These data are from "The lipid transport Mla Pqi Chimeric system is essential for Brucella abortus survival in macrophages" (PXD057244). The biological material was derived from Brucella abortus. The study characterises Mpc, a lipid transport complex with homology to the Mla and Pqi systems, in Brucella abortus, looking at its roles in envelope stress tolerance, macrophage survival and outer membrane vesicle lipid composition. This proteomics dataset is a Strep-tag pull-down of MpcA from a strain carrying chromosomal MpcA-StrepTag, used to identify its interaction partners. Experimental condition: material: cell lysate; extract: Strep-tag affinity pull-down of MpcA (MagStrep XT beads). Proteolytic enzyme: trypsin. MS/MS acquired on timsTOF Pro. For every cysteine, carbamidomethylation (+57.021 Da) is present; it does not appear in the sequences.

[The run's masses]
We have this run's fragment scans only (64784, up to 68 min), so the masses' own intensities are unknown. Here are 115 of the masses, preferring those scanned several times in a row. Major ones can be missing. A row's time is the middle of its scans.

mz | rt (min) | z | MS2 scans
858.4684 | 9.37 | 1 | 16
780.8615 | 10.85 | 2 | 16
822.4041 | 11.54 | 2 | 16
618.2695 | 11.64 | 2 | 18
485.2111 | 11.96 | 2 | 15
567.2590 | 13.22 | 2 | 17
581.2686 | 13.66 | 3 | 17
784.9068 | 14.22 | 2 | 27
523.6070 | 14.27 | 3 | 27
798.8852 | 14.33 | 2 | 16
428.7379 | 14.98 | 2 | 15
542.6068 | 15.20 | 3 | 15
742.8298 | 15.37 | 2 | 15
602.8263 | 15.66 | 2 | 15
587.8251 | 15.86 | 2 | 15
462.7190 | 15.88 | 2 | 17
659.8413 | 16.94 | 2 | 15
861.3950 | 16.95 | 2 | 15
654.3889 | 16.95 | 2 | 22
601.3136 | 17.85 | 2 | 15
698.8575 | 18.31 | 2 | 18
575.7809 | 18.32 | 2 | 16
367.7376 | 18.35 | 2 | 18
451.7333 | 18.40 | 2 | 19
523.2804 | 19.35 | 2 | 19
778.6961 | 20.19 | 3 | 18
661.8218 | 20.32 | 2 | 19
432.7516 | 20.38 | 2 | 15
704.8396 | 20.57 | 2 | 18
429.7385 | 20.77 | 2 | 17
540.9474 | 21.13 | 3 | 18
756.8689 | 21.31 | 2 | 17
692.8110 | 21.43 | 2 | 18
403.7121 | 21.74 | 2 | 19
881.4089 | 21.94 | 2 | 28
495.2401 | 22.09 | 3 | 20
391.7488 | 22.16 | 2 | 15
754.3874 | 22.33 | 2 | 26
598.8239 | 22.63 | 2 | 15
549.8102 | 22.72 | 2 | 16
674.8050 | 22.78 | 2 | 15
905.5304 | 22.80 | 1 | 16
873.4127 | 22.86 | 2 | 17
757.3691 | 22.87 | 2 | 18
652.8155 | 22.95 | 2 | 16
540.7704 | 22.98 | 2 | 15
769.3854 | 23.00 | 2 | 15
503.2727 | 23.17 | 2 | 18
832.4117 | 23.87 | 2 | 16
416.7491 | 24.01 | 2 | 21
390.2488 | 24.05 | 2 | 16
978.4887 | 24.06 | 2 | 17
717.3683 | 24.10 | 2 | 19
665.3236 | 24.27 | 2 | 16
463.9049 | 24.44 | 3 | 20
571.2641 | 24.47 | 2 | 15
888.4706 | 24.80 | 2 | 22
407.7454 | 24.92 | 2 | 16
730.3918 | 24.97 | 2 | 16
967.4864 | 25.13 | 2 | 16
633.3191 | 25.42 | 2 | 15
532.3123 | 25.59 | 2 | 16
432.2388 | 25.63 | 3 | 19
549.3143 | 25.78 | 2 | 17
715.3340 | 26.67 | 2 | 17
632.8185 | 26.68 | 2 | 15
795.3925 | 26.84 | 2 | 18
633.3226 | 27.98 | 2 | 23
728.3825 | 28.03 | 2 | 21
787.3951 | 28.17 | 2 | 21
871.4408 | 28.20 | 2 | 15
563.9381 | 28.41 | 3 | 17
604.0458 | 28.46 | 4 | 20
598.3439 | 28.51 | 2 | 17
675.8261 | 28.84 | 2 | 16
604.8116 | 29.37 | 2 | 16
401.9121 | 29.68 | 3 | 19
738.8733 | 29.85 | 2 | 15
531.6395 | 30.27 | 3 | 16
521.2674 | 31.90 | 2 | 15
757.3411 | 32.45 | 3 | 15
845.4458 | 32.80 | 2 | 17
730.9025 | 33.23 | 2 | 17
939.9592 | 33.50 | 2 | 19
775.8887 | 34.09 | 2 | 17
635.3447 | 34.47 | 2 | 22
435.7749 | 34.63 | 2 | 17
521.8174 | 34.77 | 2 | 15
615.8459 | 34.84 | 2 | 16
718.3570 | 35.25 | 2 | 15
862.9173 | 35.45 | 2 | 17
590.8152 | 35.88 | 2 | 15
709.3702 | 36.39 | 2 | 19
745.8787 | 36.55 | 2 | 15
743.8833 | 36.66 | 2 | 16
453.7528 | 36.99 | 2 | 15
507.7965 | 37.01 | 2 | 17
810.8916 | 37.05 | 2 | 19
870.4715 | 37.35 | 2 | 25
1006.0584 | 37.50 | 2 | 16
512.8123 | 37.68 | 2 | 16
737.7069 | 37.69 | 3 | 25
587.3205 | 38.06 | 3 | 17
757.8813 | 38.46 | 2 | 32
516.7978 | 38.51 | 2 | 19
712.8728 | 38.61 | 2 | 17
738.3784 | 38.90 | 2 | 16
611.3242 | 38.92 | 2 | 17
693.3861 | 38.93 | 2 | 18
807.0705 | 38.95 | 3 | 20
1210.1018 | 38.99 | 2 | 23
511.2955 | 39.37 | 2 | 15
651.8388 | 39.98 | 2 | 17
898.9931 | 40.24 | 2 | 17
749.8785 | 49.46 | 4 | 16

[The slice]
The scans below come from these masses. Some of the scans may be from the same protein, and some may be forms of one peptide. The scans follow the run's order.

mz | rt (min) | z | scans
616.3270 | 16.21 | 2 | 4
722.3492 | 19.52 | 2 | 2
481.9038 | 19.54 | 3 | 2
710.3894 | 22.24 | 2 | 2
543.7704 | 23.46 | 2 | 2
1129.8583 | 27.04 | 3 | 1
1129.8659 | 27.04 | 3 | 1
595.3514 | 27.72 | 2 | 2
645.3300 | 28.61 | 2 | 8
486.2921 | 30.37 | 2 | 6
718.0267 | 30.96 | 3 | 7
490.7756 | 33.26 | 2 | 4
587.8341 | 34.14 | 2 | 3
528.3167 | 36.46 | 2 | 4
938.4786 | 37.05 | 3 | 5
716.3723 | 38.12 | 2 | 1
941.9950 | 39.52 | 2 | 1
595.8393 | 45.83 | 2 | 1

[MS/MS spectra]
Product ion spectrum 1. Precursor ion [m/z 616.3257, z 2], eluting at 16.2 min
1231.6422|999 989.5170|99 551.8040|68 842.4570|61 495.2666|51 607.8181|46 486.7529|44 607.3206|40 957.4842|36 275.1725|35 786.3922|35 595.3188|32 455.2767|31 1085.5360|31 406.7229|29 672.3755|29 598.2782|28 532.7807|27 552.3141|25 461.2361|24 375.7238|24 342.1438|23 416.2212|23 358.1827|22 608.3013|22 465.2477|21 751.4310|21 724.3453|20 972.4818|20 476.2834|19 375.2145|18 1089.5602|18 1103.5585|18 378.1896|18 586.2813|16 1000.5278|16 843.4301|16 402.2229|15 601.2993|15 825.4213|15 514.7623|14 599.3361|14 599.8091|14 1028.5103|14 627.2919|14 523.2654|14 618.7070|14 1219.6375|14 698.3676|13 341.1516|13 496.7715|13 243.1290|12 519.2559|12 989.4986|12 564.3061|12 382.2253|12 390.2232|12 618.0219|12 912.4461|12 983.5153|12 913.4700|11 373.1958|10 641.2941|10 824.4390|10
Putative peptide: EIFARPENAGK (99%)
Protein: Citrate lyase beta chain (BruAb2_0351, Q579A2)
Peak annotations:
y3: 275.17
int FAR: 375.21
b4: 461.24
y9-17^2: 486.75
y9^2: 495.27
b9^2: 514.76
y10^2: 551.80
y6-17: 598.28
b5-18: 599.34
prec-18^2: 607.32
prec-17^2: 607.82
y8-18: 824.44
b7-18: 825.42
y8: 842.46
b7: 843.43
b8: 957.48
y9-17: 972.48
y9: 989.52
a9: 1000.53
b9: 1028.51
b10: 1085.54
prec: 1231.64

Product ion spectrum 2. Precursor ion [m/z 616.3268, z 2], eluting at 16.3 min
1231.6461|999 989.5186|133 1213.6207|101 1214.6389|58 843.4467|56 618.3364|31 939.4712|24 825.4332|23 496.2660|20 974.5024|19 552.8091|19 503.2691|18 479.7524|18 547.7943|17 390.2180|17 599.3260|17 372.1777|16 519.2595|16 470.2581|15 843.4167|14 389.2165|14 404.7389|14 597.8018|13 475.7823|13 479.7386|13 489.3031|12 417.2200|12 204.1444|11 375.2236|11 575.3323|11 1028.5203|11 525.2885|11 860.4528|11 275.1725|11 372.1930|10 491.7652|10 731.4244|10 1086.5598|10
The same precursor as scan 1 and at about the same time. The peaks in common include scan 1's b7, b9, y3 and y9.
Putative peptide: EIFARPENAGK (90%)
Protein: Citrate lyase beta chain (BruAb2_0351, Q579A2)
Peak annotations:
y3: 275.17
b3-18: 372.19
y4: 389.22
b5-18: 599.33
b7-18: 825.43
b7: 843.45
b8-18: 939.47
y9: 989.52
b9: 1028.52
prec: 1231.65

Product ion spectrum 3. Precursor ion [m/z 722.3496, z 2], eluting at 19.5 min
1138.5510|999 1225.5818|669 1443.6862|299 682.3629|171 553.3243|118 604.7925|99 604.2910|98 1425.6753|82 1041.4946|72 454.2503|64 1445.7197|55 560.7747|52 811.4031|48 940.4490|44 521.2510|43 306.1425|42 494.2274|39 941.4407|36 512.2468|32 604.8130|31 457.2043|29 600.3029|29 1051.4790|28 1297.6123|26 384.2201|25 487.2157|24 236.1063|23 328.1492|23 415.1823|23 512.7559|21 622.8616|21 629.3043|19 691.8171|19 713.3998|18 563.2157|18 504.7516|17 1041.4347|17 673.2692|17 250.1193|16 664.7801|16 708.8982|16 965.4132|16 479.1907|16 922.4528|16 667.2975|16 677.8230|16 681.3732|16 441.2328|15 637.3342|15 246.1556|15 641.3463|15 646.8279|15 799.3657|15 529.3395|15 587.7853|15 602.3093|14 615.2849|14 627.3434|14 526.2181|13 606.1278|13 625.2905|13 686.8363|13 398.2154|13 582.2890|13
Putative peptide: AFSPTEEEVAHAR (99%)
Protein: Citrate lyase beta chain (BruAb2_0351, Q579A2)
Peak annotations:
y2: 246.16
b3: 306.14
int PTE: 328.15
int SPTE: 415.18
y4: 454.25
y9-18^2: 512.25
y9^2: 521.25
y5: 553.32
y10-18^2: 560.77
y11-18^2: 604.29
y11-18^2 iso1: 604.79
b6-18: 615.28
y12-18^2: 677.82
y6: 682.36
y12^2: 686.84
y7: 811.40
y8: 940.45
y9: 1041.49
y10: 1138.55
y11: 1225.58
prec: 1443.69

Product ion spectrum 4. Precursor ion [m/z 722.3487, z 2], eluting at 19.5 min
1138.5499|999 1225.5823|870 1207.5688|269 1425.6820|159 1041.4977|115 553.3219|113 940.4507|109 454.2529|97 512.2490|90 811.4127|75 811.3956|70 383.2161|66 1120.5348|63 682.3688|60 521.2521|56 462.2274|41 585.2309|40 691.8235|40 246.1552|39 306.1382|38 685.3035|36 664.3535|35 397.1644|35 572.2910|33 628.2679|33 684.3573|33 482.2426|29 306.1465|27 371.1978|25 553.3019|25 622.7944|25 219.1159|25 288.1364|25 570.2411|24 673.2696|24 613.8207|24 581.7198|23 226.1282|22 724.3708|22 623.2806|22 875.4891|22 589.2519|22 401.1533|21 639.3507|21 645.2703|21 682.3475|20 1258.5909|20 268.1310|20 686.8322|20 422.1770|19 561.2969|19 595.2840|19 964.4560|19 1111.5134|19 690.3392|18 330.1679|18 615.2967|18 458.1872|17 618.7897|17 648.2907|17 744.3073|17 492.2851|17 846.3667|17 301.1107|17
The same precursor as scan 3 and at about the same time. Recurring here: scan 3's y6, y7, y8, y9, y9^2, y10, y11 and y12^2.
Putative peptide: AFSPTEEEVAHAR (99%)
Protein: Citrate lyase beta chain (BruAb2_0351, Q579A2)
Peak annotations:
b2: 219.12
y2: 246.16
b3-18: 288.14
b3: 306.15
y3: 383.22
y4: 454.25
y9-18^2: 512.25
y9^2: 521.25
y5: 553.32
y6-18: 664.35
y6: 682.37
int PTEEEV: 685.30
y12^2: 686.83
y7: 811.41
y8: 940.45
y9: 1041.50
y10-18: 1120.53
y10: 1138.55
y11-18: 1207.57
y11: 1225.58

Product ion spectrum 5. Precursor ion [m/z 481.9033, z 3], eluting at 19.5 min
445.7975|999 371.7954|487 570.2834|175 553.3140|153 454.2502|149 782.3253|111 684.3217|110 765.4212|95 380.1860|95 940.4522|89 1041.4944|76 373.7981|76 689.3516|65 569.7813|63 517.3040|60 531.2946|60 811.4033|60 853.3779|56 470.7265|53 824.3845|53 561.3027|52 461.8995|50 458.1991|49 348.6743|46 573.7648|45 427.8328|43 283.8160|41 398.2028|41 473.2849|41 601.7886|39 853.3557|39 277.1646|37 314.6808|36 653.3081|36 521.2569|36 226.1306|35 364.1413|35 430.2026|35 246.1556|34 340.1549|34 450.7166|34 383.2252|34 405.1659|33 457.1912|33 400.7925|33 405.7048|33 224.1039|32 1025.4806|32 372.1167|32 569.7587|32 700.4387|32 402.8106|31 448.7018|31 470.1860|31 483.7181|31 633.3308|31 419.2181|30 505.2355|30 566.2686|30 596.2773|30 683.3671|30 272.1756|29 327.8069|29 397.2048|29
Same neutral mass as scan 3, in a different charge state and at about the same time. Recurring here: scan 3's y2, y4, y5, y7, y8, y9 and y9^2.
Putative peptide: AFSPTEEEVAHAR (99%)
Protein: Citrate lyase beta chain (BruAb2_0351, Q579A2)
Peak annotations:
y2: 246.16
y5^2: 277.16
y10^3: 380.19
y7-18^2: 397.20
y4: 454.25
y8^2: 470.73
y9^2: 521.26
y5: 553.31
y10^2: 569.78
y7: 811.40
y8: 940.45
y9: 1041.49

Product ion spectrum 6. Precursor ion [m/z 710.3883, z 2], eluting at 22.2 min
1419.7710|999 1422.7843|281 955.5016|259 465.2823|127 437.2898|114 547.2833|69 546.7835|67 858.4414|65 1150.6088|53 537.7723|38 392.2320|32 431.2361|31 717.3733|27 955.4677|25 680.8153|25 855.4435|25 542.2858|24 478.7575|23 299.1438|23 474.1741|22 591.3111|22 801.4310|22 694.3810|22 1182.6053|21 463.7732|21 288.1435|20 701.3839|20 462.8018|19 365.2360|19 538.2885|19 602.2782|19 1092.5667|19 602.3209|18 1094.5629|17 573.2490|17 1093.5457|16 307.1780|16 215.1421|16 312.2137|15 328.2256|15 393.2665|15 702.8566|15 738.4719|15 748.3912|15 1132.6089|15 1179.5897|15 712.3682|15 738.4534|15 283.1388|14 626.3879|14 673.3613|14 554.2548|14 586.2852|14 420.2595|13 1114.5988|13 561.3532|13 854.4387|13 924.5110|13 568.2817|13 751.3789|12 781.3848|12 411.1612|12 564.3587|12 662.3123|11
Putative peptide: TLIHPGQIEAANR (99%)
Protein: Citrate lyase beta chain (BruAb2_0351, Q579A2)
Peak annotations:
b2: 215.14
b3: 328.23
y4: 431.24
a4: 437.29
b4: 465.28
y10-18^2: 537.77
y10^2: 546.78
y10^2 iso1: 547.28
y6: 673.36
prec-18^2: 701.38
y7: 801.43
y8: 858.44
y9: 955.50
y10: 1092.57
b11-17: 1114.60
prec: 1419.77

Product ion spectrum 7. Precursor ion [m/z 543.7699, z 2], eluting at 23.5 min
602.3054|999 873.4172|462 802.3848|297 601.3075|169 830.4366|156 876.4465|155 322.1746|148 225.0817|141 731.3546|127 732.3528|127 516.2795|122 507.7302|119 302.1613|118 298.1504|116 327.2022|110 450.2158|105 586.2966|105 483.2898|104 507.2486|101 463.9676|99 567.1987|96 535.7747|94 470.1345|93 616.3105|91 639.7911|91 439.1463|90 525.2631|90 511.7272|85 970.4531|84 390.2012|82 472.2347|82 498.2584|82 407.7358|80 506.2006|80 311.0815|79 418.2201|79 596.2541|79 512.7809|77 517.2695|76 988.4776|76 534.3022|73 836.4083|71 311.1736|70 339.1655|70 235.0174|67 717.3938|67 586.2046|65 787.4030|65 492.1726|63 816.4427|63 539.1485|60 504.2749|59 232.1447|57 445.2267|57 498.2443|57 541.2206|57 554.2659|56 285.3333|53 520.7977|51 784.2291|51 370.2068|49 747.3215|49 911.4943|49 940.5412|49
Putative peptide: VNAADTPWGR (99%)
Protein: Citrate lyase beta chain (BruAb2_0351, Q579A2)
Peak annotations:
y2: 232.14
b4-17: 339.17
y3: 418.22
y4-17: 498.24
b6-18: 554.27
y5: 616.31
y6: 731.35
y7: 802.38
y8: 873.42
y9-17: 970.45

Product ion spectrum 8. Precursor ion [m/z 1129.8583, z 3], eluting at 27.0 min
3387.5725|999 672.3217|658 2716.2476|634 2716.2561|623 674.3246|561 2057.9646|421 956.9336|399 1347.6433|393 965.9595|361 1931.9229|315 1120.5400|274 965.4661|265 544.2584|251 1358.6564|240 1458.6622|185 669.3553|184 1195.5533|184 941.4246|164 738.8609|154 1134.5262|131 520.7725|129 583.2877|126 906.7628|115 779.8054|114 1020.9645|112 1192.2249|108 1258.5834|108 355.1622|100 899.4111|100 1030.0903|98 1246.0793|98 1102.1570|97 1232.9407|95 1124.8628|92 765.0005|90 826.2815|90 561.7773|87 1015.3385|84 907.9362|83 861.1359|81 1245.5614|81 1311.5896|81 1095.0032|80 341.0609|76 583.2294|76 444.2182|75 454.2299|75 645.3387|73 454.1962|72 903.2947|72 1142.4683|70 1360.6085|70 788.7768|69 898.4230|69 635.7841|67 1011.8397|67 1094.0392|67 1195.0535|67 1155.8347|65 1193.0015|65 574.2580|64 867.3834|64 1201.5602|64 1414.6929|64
Putative peptide: VSEEVQPETTTEQPEEVQPEPEPEPQPEAK (90%)
Protein: TonB-dependent receptor (BruAb1_1655, Q57BK9)
Peak annotations:
int QPE: 355.16
int EVQP: 454.23
b5: 544.26
y6: 669.36
b6: 672.32
y12^2: 674.32
b8: 898.42
y16-18^2: 907.94
y17-17^2: 956.93
y17^2: 965.47
y17^2 iso1: 965.96
y18-17^2: 1020.96
y21^2: 1195.05
y21^2 iso1: 1195.55
b11: 1201.56
y12: 1347.64
b13: 1458.66
y18: 2057.96
y24: 2716.25
prec: 3387.57

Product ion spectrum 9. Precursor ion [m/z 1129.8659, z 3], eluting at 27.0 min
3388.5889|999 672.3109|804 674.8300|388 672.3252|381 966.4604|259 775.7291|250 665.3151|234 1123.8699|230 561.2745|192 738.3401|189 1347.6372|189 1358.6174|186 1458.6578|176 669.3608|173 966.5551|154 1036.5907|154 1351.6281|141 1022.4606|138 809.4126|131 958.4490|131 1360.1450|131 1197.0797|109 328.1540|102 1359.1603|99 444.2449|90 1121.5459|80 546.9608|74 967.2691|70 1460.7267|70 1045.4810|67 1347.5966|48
The same precursor as scan 8 and at about the same time. Shared peaks include that scan's b6, b13, y6 and y12.
Putative peptide: VSEEVQPETTTEQPEEVQPEPEPEPQPEAK (60%)
Protein: TonB-dependent receptor (BruAb1_1655, Q57BK9), if the peptide is right
Peak annotations:
y4: 444.24
y10^2: 561.27
y12-18^2: 665.32
y6: 669.36
b6: 672.33
y13^2: 738.34
y10: 1121.55
prec-18^3: 1123.87
y12: 1347.64
y24^2: 1358.62
b13: 1458.66

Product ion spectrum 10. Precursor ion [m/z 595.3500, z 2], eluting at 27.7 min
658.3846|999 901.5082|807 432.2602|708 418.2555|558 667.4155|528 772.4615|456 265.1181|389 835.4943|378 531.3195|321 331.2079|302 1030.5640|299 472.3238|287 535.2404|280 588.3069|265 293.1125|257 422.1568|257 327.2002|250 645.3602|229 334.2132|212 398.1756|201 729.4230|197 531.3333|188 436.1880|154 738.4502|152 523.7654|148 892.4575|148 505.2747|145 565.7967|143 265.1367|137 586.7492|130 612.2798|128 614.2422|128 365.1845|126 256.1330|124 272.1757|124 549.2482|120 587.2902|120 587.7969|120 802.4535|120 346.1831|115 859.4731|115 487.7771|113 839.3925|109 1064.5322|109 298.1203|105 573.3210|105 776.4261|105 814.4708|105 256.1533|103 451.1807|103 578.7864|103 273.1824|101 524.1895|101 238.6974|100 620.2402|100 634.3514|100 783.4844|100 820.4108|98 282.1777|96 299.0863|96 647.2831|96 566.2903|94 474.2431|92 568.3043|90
Putative peptide: ASPVPAPPAAIAK (90%)
Protein: TonB-dependent receptor (BruAb1_1655, Q57BK9)
Peak annotations:
b3: 256.13
y7^2: 334.21
y9^2: 418.26
b6-18: 505.27
y7: 667.42
y8: 738.45
y9: 835.49
b10: 859.47

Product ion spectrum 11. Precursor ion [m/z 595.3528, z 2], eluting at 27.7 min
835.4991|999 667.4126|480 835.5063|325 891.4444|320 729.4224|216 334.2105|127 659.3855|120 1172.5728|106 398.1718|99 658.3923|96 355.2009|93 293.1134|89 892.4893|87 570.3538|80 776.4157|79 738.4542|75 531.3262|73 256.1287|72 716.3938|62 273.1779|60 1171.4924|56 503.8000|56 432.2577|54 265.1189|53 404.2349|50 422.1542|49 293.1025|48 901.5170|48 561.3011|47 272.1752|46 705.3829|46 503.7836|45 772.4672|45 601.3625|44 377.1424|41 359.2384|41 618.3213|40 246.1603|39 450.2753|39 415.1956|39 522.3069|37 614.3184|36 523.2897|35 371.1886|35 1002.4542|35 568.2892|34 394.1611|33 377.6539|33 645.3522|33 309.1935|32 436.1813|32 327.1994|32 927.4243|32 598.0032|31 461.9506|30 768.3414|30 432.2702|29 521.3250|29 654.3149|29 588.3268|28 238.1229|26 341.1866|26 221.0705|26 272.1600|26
Same precursor as scan 10 and at about the same time. Shared peaks include scan 10's b3, y7, y7^2, y8 and y9.
Putative peptide: ASPVPAPPAAIAK (90%)
Protein: TonB-dependent receptor (BruAb1_1655, Q57BK9)
Peak annotations:
b3-18: 238.12
b3: 256.13
y7^2: 334.21
b4: 355.20
int PPAAI: 450.28
b6: 523.29
y6: 570.35
y7: 667.41
y8: 738.45
y9: 835.51
Likely also present: WIDAADGTTIK (2+, m/z 595.80): b3 415.20, y7 705.38, y8 776.42, y9 891.44

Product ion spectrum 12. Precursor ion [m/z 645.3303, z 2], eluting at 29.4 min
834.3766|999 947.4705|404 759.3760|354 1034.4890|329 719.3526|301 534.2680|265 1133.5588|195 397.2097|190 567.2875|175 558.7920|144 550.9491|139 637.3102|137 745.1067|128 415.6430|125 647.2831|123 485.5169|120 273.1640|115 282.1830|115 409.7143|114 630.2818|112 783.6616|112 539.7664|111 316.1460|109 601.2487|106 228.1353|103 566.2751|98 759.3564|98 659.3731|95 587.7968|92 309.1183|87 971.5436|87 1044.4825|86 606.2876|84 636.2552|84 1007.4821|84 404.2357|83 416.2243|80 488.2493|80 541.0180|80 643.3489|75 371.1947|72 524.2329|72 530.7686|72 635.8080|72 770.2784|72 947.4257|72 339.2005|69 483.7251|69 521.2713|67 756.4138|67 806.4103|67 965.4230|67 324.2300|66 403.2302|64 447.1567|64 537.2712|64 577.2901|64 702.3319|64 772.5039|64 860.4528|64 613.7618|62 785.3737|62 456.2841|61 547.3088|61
Putative peptide: GVVSLDGQMVER (99%)
Protein: Citrate lyase beta chain (BruAb2_0351, Q579A2)
Peak annotations:
y3: 403.23
b5: 456.28
y4: 534.27
y10^2: 567.29
y6-17: 702.33
y6: 719.35
y7: 834.38
y8: 947.47
y9: 1034.49
y10: 1133.56

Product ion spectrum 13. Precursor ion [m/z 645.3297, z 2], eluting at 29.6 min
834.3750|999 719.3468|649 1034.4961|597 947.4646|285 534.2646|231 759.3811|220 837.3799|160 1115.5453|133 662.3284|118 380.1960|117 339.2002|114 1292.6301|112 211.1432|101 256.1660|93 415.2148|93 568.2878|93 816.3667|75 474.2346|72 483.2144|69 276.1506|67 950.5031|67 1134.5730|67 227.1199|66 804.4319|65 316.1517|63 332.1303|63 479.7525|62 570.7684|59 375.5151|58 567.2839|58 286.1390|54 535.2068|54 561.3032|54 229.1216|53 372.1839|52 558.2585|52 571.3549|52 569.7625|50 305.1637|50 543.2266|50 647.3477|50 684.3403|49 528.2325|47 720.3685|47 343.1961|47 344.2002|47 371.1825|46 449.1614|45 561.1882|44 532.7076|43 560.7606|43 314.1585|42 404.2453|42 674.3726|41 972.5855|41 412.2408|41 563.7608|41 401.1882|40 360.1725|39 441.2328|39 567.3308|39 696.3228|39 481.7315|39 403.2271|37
Same precursor as scan 12 and at about the same time. The peaks in common include scan 12's y3, y4, y6, y7, y8, y9 and y10^2.
Putative peptide: GVVSLDGQMVER (99%)
Protein: Citrate lyase beta chain (BruAb2_0351, Q579A2)
Peak annotations:
b3: 256.17
int LDG: 286.14
int SLD: 316.15
b4: 343.20
y6^2: 360.17
y3: 403.23
int VSLD: 415.21
y8^2: 474.23
y4: 534.26
y10^2: 567.28
y5: 662.33
y6: 719.35
y7-18: 816.37
y7: 834.38
y8: 947.46
y9: 1034.50
b11: 1115.55

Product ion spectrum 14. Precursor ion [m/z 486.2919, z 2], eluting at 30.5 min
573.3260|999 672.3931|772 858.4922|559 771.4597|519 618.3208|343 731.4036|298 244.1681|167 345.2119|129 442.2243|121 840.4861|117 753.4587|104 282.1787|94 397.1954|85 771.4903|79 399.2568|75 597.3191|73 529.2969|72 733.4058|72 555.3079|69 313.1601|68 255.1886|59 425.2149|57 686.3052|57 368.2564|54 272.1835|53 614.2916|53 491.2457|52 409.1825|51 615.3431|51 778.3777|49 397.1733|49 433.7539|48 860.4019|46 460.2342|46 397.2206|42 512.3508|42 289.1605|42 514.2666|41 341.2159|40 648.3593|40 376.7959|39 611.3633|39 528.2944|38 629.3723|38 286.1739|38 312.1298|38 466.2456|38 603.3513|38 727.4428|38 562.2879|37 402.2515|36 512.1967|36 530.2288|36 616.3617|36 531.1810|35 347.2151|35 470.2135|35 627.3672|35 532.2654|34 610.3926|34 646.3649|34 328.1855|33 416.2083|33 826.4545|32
Putative peptide: LSVVLDTPK (99%)
Protein: Ohr, organic hydroperoxide resistance protein (ohr, Q579A6)
Peak annotations:
y2: 244.17
b3-18: 282.18
int SVV: 286.17
y3-17: 328.19
y3: 345.21
b4: 399.26
y4-18: 442.22
y4: 460.23
b5: 512.35
y5-18: 555.31
y5: 573.33
b6: 627.37
y6: 672.39
y7-18: 753.46
y7: 771.46
y8-18: 840.49
y8: 858.49

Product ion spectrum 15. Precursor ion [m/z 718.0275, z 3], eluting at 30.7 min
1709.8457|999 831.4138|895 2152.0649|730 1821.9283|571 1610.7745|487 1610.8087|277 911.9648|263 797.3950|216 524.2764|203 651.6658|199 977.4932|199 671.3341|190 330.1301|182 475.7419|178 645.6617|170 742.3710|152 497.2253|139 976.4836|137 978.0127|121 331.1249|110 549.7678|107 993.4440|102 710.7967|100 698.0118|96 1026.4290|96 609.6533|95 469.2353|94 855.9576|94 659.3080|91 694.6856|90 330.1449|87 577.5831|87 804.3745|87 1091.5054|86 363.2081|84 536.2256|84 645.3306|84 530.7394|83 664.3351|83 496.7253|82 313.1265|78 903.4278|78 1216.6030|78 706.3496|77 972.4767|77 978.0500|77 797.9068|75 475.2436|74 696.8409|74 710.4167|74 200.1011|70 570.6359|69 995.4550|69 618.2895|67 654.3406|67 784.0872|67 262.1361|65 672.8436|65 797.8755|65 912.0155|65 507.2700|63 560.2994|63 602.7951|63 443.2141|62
Putative peptide: AEELVQAAHIVCPYSHATR (90%)
Protein: Ohr, organic hydroperoxide resistance protein (ohr, Q579A6)
Peak annotations:
b3: 330.13
b4: 443.21
b9^2: 475.24
b5-18: 524.28
y12^2: 706.35
y14-17^2: 797.40
y7: 831.41
b16^2: 903.43
y16^2: 911.96
y17^2: 976.48
y14: 1610.77
y15: 1709.85
prec: 2152.06

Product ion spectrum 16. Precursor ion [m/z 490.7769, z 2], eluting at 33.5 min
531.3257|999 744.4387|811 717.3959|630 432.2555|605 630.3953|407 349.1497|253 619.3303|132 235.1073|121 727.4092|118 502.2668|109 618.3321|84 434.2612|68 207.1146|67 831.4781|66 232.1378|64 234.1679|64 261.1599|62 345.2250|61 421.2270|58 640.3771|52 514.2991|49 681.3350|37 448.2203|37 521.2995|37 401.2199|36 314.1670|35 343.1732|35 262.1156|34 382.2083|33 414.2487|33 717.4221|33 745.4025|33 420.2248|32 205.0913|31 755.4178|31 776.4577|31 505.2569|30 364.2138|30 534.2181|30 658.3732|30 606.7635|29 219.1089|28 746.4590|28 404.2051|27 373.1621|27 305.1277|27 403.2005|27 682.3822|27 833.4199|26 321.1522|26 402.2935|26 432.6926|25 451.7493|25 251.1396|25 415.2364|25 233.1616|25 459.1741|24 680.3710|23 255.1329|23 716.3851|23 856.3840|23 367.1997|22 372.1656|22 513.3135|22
Putative peptide: unidentified
A peptide near this m/z would explain some peaks: SFNVVSLGR (2+, m/z 489.77): b2 235.11, y3 345.23, b3 349.15, y4 432.26, b4 448.22, y5 531.33, y6 630.40, y7 744.44

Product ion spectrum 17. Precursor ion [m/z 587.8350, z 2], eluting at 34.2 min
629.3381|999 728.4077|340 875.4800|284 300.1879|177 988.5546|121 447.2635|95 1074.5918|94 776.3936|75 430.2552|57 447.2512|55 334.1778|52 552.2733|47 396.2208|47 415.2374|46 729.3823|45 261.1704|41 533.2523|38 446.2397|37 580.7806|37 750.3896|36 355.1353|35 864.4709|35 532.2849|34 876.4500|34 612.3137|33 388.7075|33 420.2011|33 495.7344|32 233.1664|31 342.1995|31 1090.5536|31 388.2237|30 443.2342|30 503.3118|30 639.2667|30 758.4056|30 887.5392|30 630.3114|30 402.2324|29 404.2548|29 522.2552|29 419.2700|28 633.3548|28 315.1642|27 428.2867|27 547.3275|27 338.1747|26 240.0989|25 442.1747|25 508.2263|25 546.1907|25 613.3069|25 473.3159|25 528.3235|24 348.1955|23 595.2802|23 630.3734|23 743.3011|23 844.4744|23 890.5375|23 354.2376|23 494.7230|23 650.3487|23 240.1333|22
Putative peptide: SVLFVPAANTR (99%)
Protein: Citrate lyase beta chain (BruAb2_0351, Q579A2)
Peak annotations:
int PAA: 240.13
b3: 300.19
int FVPA: 415.24
y4-18: 443.23
b4: 447.26
b5-18: 528.32
y5: 532.28
y6-17: 612.31
y6: 629.34
y7: 728.41
y8: 875.48
y9: 988.55

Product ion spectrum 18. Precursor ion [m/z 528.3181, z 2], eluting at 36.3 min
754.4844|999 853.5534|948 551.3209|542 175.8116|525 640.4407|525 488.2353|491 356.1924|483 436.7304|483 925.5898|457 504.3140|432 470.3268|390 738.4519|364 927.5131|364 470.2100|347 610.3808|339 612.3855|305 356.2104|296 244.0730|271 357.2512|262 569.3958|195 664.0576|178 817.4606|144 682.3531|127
Putative peptide: MAVNAVLLPK (99%)
Protein: Citrate lyase beta chain (BruAb2_0351, Q579A2)
Peak annotations:
int AVNA: 356.19
y3: 357.25
b5-17: 470.21
y6: 640.44
y7: 754.48
y8: 853.55

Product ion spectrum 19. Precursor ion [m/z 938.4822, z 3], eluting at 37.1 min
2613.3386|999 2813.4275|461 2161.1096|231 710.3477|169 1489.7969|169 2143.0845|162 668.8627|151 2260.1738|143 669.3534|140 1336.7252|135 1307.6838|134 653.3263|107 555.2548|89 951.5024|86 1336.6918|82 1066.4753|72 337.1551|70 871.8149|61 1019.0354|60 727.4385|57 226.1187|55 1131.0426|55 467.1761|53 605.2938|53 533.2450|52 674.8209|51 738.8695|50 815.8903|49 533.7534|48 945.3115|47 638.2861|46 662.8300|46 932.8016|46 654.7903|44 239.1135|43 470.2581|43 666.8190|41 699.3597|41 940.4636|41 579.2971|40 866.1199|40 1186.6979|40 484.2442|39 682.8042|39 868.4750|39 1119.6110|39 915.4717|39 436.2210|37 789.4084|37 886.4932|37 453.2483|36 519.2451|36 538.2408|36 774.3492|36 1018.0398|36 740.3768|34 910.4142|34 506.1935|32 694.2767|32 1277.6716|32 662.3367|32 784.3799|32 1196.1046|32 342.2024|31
Putative peptide: AEPQQVQEPEEVIPDVVEAQKPEPK (90%)
Protein: TonB-dependent receptor (BruAb1_1655, Q57BK9)
Peak annotations:
int EVI: 342.20
int PQQV: 453.25
y4: 470.26
b6: 653.33
y12^2: 668.86
int PQQVQE: 710.35
b8: 910.41
prec-17^3: 932.80
y12: 1336.73
y19-18: 2143.08
y19: 2161.11
y20: 2260.17
y23: 2613.34
prec: 2813.43

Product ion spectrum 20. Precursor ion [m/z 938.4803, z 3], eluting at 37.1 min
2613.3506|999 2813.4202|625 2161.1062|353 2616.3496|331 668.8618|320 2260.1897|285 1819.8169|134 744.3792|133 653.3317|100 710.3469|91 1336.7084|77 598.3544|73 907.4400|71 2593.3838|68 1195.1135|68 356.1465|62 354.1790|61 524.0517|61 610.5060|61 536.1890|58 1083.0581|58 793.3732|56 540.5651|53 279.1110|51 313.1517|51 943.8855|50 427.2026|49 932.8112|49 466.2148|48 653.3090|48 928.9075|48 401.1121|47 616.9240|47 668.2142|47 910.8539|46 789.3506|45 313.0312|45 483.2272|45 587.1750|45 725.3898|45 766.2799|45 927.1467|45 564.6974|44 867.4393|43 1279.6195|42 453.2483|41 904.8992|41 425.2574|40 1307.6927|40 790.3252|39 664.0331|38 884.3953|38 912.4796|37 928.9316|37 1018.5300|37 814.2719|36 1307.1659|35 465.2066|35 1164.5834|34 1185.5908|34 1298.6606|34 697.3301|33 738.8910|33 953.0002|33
Same precursor as scan 19 and at about the same time. Shared peaks include that scan's b6, y12, y12^2, y19, y20 and y23.
Putative peptide: AEPQQVQEPEEVIPDVVEAQKPEPK (90%)
Protein: TonB-dependent receptor (BruAb1_1655, Q57BK9)
Peak annotations:
int PQQ: 354.18
int EPE: 356.15
int PQQV: 453.25
y5: 598.35
b6: 653.33
y12^2: 668.86
int PQQVQE: 710.35
y13^2: 725.39
prec-17^3: 932.81
y21-18^2: 1185.59
y23-17^2: 1298.66
y23^2: 1307.17
y12: 1336.71
y19: 2161.11
y20: 2260.19
y23: 2613.35
prec: 2813.42

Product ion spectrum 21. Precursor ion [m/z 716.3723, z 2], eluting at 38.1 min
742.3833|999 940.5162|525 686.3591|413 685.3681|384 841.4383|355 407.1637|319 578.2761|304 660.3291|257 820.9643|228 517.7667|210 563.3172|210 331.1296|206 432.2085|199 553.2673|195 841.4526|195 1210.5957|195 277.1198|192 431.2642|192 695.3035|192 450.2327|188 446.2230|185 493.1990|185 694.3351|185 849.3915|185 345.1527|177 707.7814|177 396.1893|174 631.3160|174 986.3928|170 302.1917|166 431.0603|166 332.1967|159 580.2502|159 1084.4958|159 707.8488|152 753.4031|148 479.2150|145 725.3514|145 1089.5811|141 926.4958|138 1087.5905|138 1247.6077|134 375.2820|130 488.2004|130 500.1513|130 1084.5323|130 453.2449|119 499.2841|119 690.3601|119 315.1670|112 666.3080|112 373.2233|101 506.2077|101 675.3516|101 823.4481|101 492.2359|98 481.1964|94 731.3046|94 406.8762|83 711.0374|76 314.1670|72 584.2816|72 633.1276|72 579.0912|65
Putative peptide: LACFVVGPNDIAR (99%)
Protein: Citrate lyase beta chain (BruAb2_0351, Q579A2)
Peak annotations:
b3: 345.15
b4: 492.24
y6: 685.37
b6: 690.36
prec-17^2: 707.85
y7-17: 725.35
y7: 742.38
y8-18: 823.45
y8: 841.45
y9: 940.52
y10: 1087.59
y11: 1247.61

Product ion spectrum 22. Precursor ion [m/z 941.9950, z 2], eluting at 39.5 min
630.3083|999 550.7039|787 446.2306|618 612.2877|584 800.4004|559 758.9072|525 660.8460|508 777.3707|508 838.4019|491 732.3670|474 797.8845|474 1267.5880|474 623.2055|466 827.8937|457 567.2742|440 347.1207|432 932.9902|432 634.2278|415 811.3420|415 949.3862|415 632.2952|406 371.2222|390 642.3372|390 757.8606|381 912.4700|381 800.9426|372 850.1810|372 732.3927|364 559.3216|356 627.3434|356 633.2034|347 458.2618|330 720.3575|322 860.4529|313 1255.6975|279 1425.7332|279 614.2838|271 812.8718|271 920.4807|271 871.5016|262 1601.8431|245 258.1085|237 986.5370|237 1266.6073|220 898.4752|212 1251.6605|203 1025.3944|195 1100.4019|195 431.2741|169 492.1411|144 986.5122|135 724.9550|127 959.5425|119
Putative peptide: IAVSSGDPAVDQLALEAAR (90%)
Protein: TonB-dependent receptor (BruAb1_1655, Q57BK9)
Peak annotations:
int SSGD: 347.12
b4: 371.22
y4: 446.23
b5: 458.26
y5: 559.32
b7-18: 612.29
y12^2: 627.34
b7: 630.31
y16^2: 800.40
y8: 871.50
prec-18^2: 932.99
y9: 986.54
y14: 1425.73

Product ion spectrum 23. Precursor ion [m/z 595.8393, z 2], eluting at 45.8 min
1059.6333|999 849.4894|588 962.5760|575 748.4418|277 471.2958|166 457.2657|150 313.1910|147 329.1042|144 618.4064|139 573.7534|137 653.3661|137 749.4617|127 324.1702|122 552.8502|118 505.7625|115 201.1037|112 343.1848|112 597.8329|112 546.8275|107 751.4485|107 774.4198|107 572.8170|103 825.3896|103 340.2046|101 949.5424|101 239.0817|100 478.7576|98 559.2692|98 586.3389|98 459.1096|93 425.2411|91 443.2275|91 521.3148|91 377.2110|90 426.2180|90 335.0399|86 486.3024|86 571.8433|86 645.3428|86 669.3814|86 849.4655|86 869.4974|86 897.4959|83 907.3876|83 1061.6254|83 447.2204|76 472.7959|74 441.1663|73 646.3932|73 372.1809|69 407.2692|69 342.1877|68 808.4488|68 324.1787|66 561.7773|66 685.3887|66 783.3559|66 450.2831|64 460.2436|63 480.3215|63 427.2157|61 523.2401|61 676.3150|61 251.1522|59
Putative peptide: MPITMPLLFK (99%)
Protein: TonB-dependent receptor (BruAb1_1655, Q57BK9)
Peak annotations:
a2: 201.10
b3-18: 324.17
b3: 342.19
y3: 407.27
y7^2: 425.24
b4: 443.23
int PLLF: 471.30
y9-18^2: 521.31
int PITMPL: 653.37
y6: 748.44
y7: 849.49
a8: 869.50
b8: 897.50
y8: 962.58
y9: 1059.63

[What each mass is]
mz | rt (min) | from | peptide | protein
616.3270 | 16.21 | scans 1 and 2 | EIFARPENAGK | Citrate lyase beta chain (Q579A2)
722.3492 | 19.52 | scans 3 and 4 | AFSPTEEEVAHAR | Citrate lyase beta chain (Q579A2)
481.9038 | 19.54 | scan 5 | AFSPTEEEVAHAR | Citrate lyase beta chain (Q579A2)
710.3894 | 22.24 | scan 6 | TLIHPGQIEAANR | Citrate lyase beta chain (Q579A2)
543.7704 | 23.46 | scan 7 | VNAADTPWGR | Citrate lyase beta chain (Q579A2)
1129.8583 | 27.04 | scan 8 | VSEEVQPETTTEQPEEVQPEPEPEPQPEAK | TonB-dependent receptor (Q57BK9)
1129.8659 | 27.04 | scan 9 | VSEEVQPETTTEQPEEVQPEPEPEPQPEAK (uncertain) | TonB-dependent receptor (Q57BK9), if the peptide is right
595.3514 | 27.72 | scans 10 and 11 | ASPVPAPPAAIAK | TonB-dependent receptor (Q57BK9)
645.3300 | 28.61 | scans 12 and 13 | GVVSLDGQMVER | Citrate lyase beta chain (Q579A2)
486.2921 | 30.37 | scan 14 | LSVVLDTPK | ohr
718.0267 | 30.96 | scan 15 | AEELVQAAHIVCPYSHATR | ohr
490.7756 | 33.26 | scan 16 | unknown | -
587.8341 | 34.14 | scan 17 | SVLFVPAANTR | Citrate lyase beta chain (Q579A2)
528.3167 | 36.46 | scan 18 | MAVNAVLLPK | Citrate lyase beta chain (Q579A2)
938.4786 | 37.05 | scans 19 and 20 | AEPQQVQEPEEVIPDVVEAQKPEPK | TonB-dependent receptor (Q57BK9)
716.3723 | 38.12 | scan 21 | LACFVVGPNDIAR | Citrate lyase beta chain (Q579A2)
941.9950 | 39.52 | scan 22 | IAVSSGDPAVDQLALEAAR | TonB-dependent receptor (Q57BK9)
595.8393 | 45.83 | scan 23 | MPITMPLLFK | TonB-dependent receptor (Q57BK9)

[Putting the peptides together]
- Scans 1, 2, 3, 4, 5, 6, 7, 12, 13, 17, 18 and 21: 8 peptides of Citrate lyase beta chain (BruAb2_0351, Q579A2). These scans cover residues 10-20, 71-80, 89-98, 150-162, 223-248 and 252-274 of its 291 residues.
- Scans 8, 10, 11, 19, 20, 22 and 23: 5 peptides of TonB-dependent receptor (BruAb1_1655, Q57BK9). These scans cover residues 81-135, 239-257, 259-271 and 274-283 of its 283 residues. Scan 9 may belong here too.
- Scans 14 and 15: 2 peptides of Ohr, organic hydroperoxide resistance protein (ohr, Q579A6). These scans cover residues 26-34 and 112-130 of its 140 residues.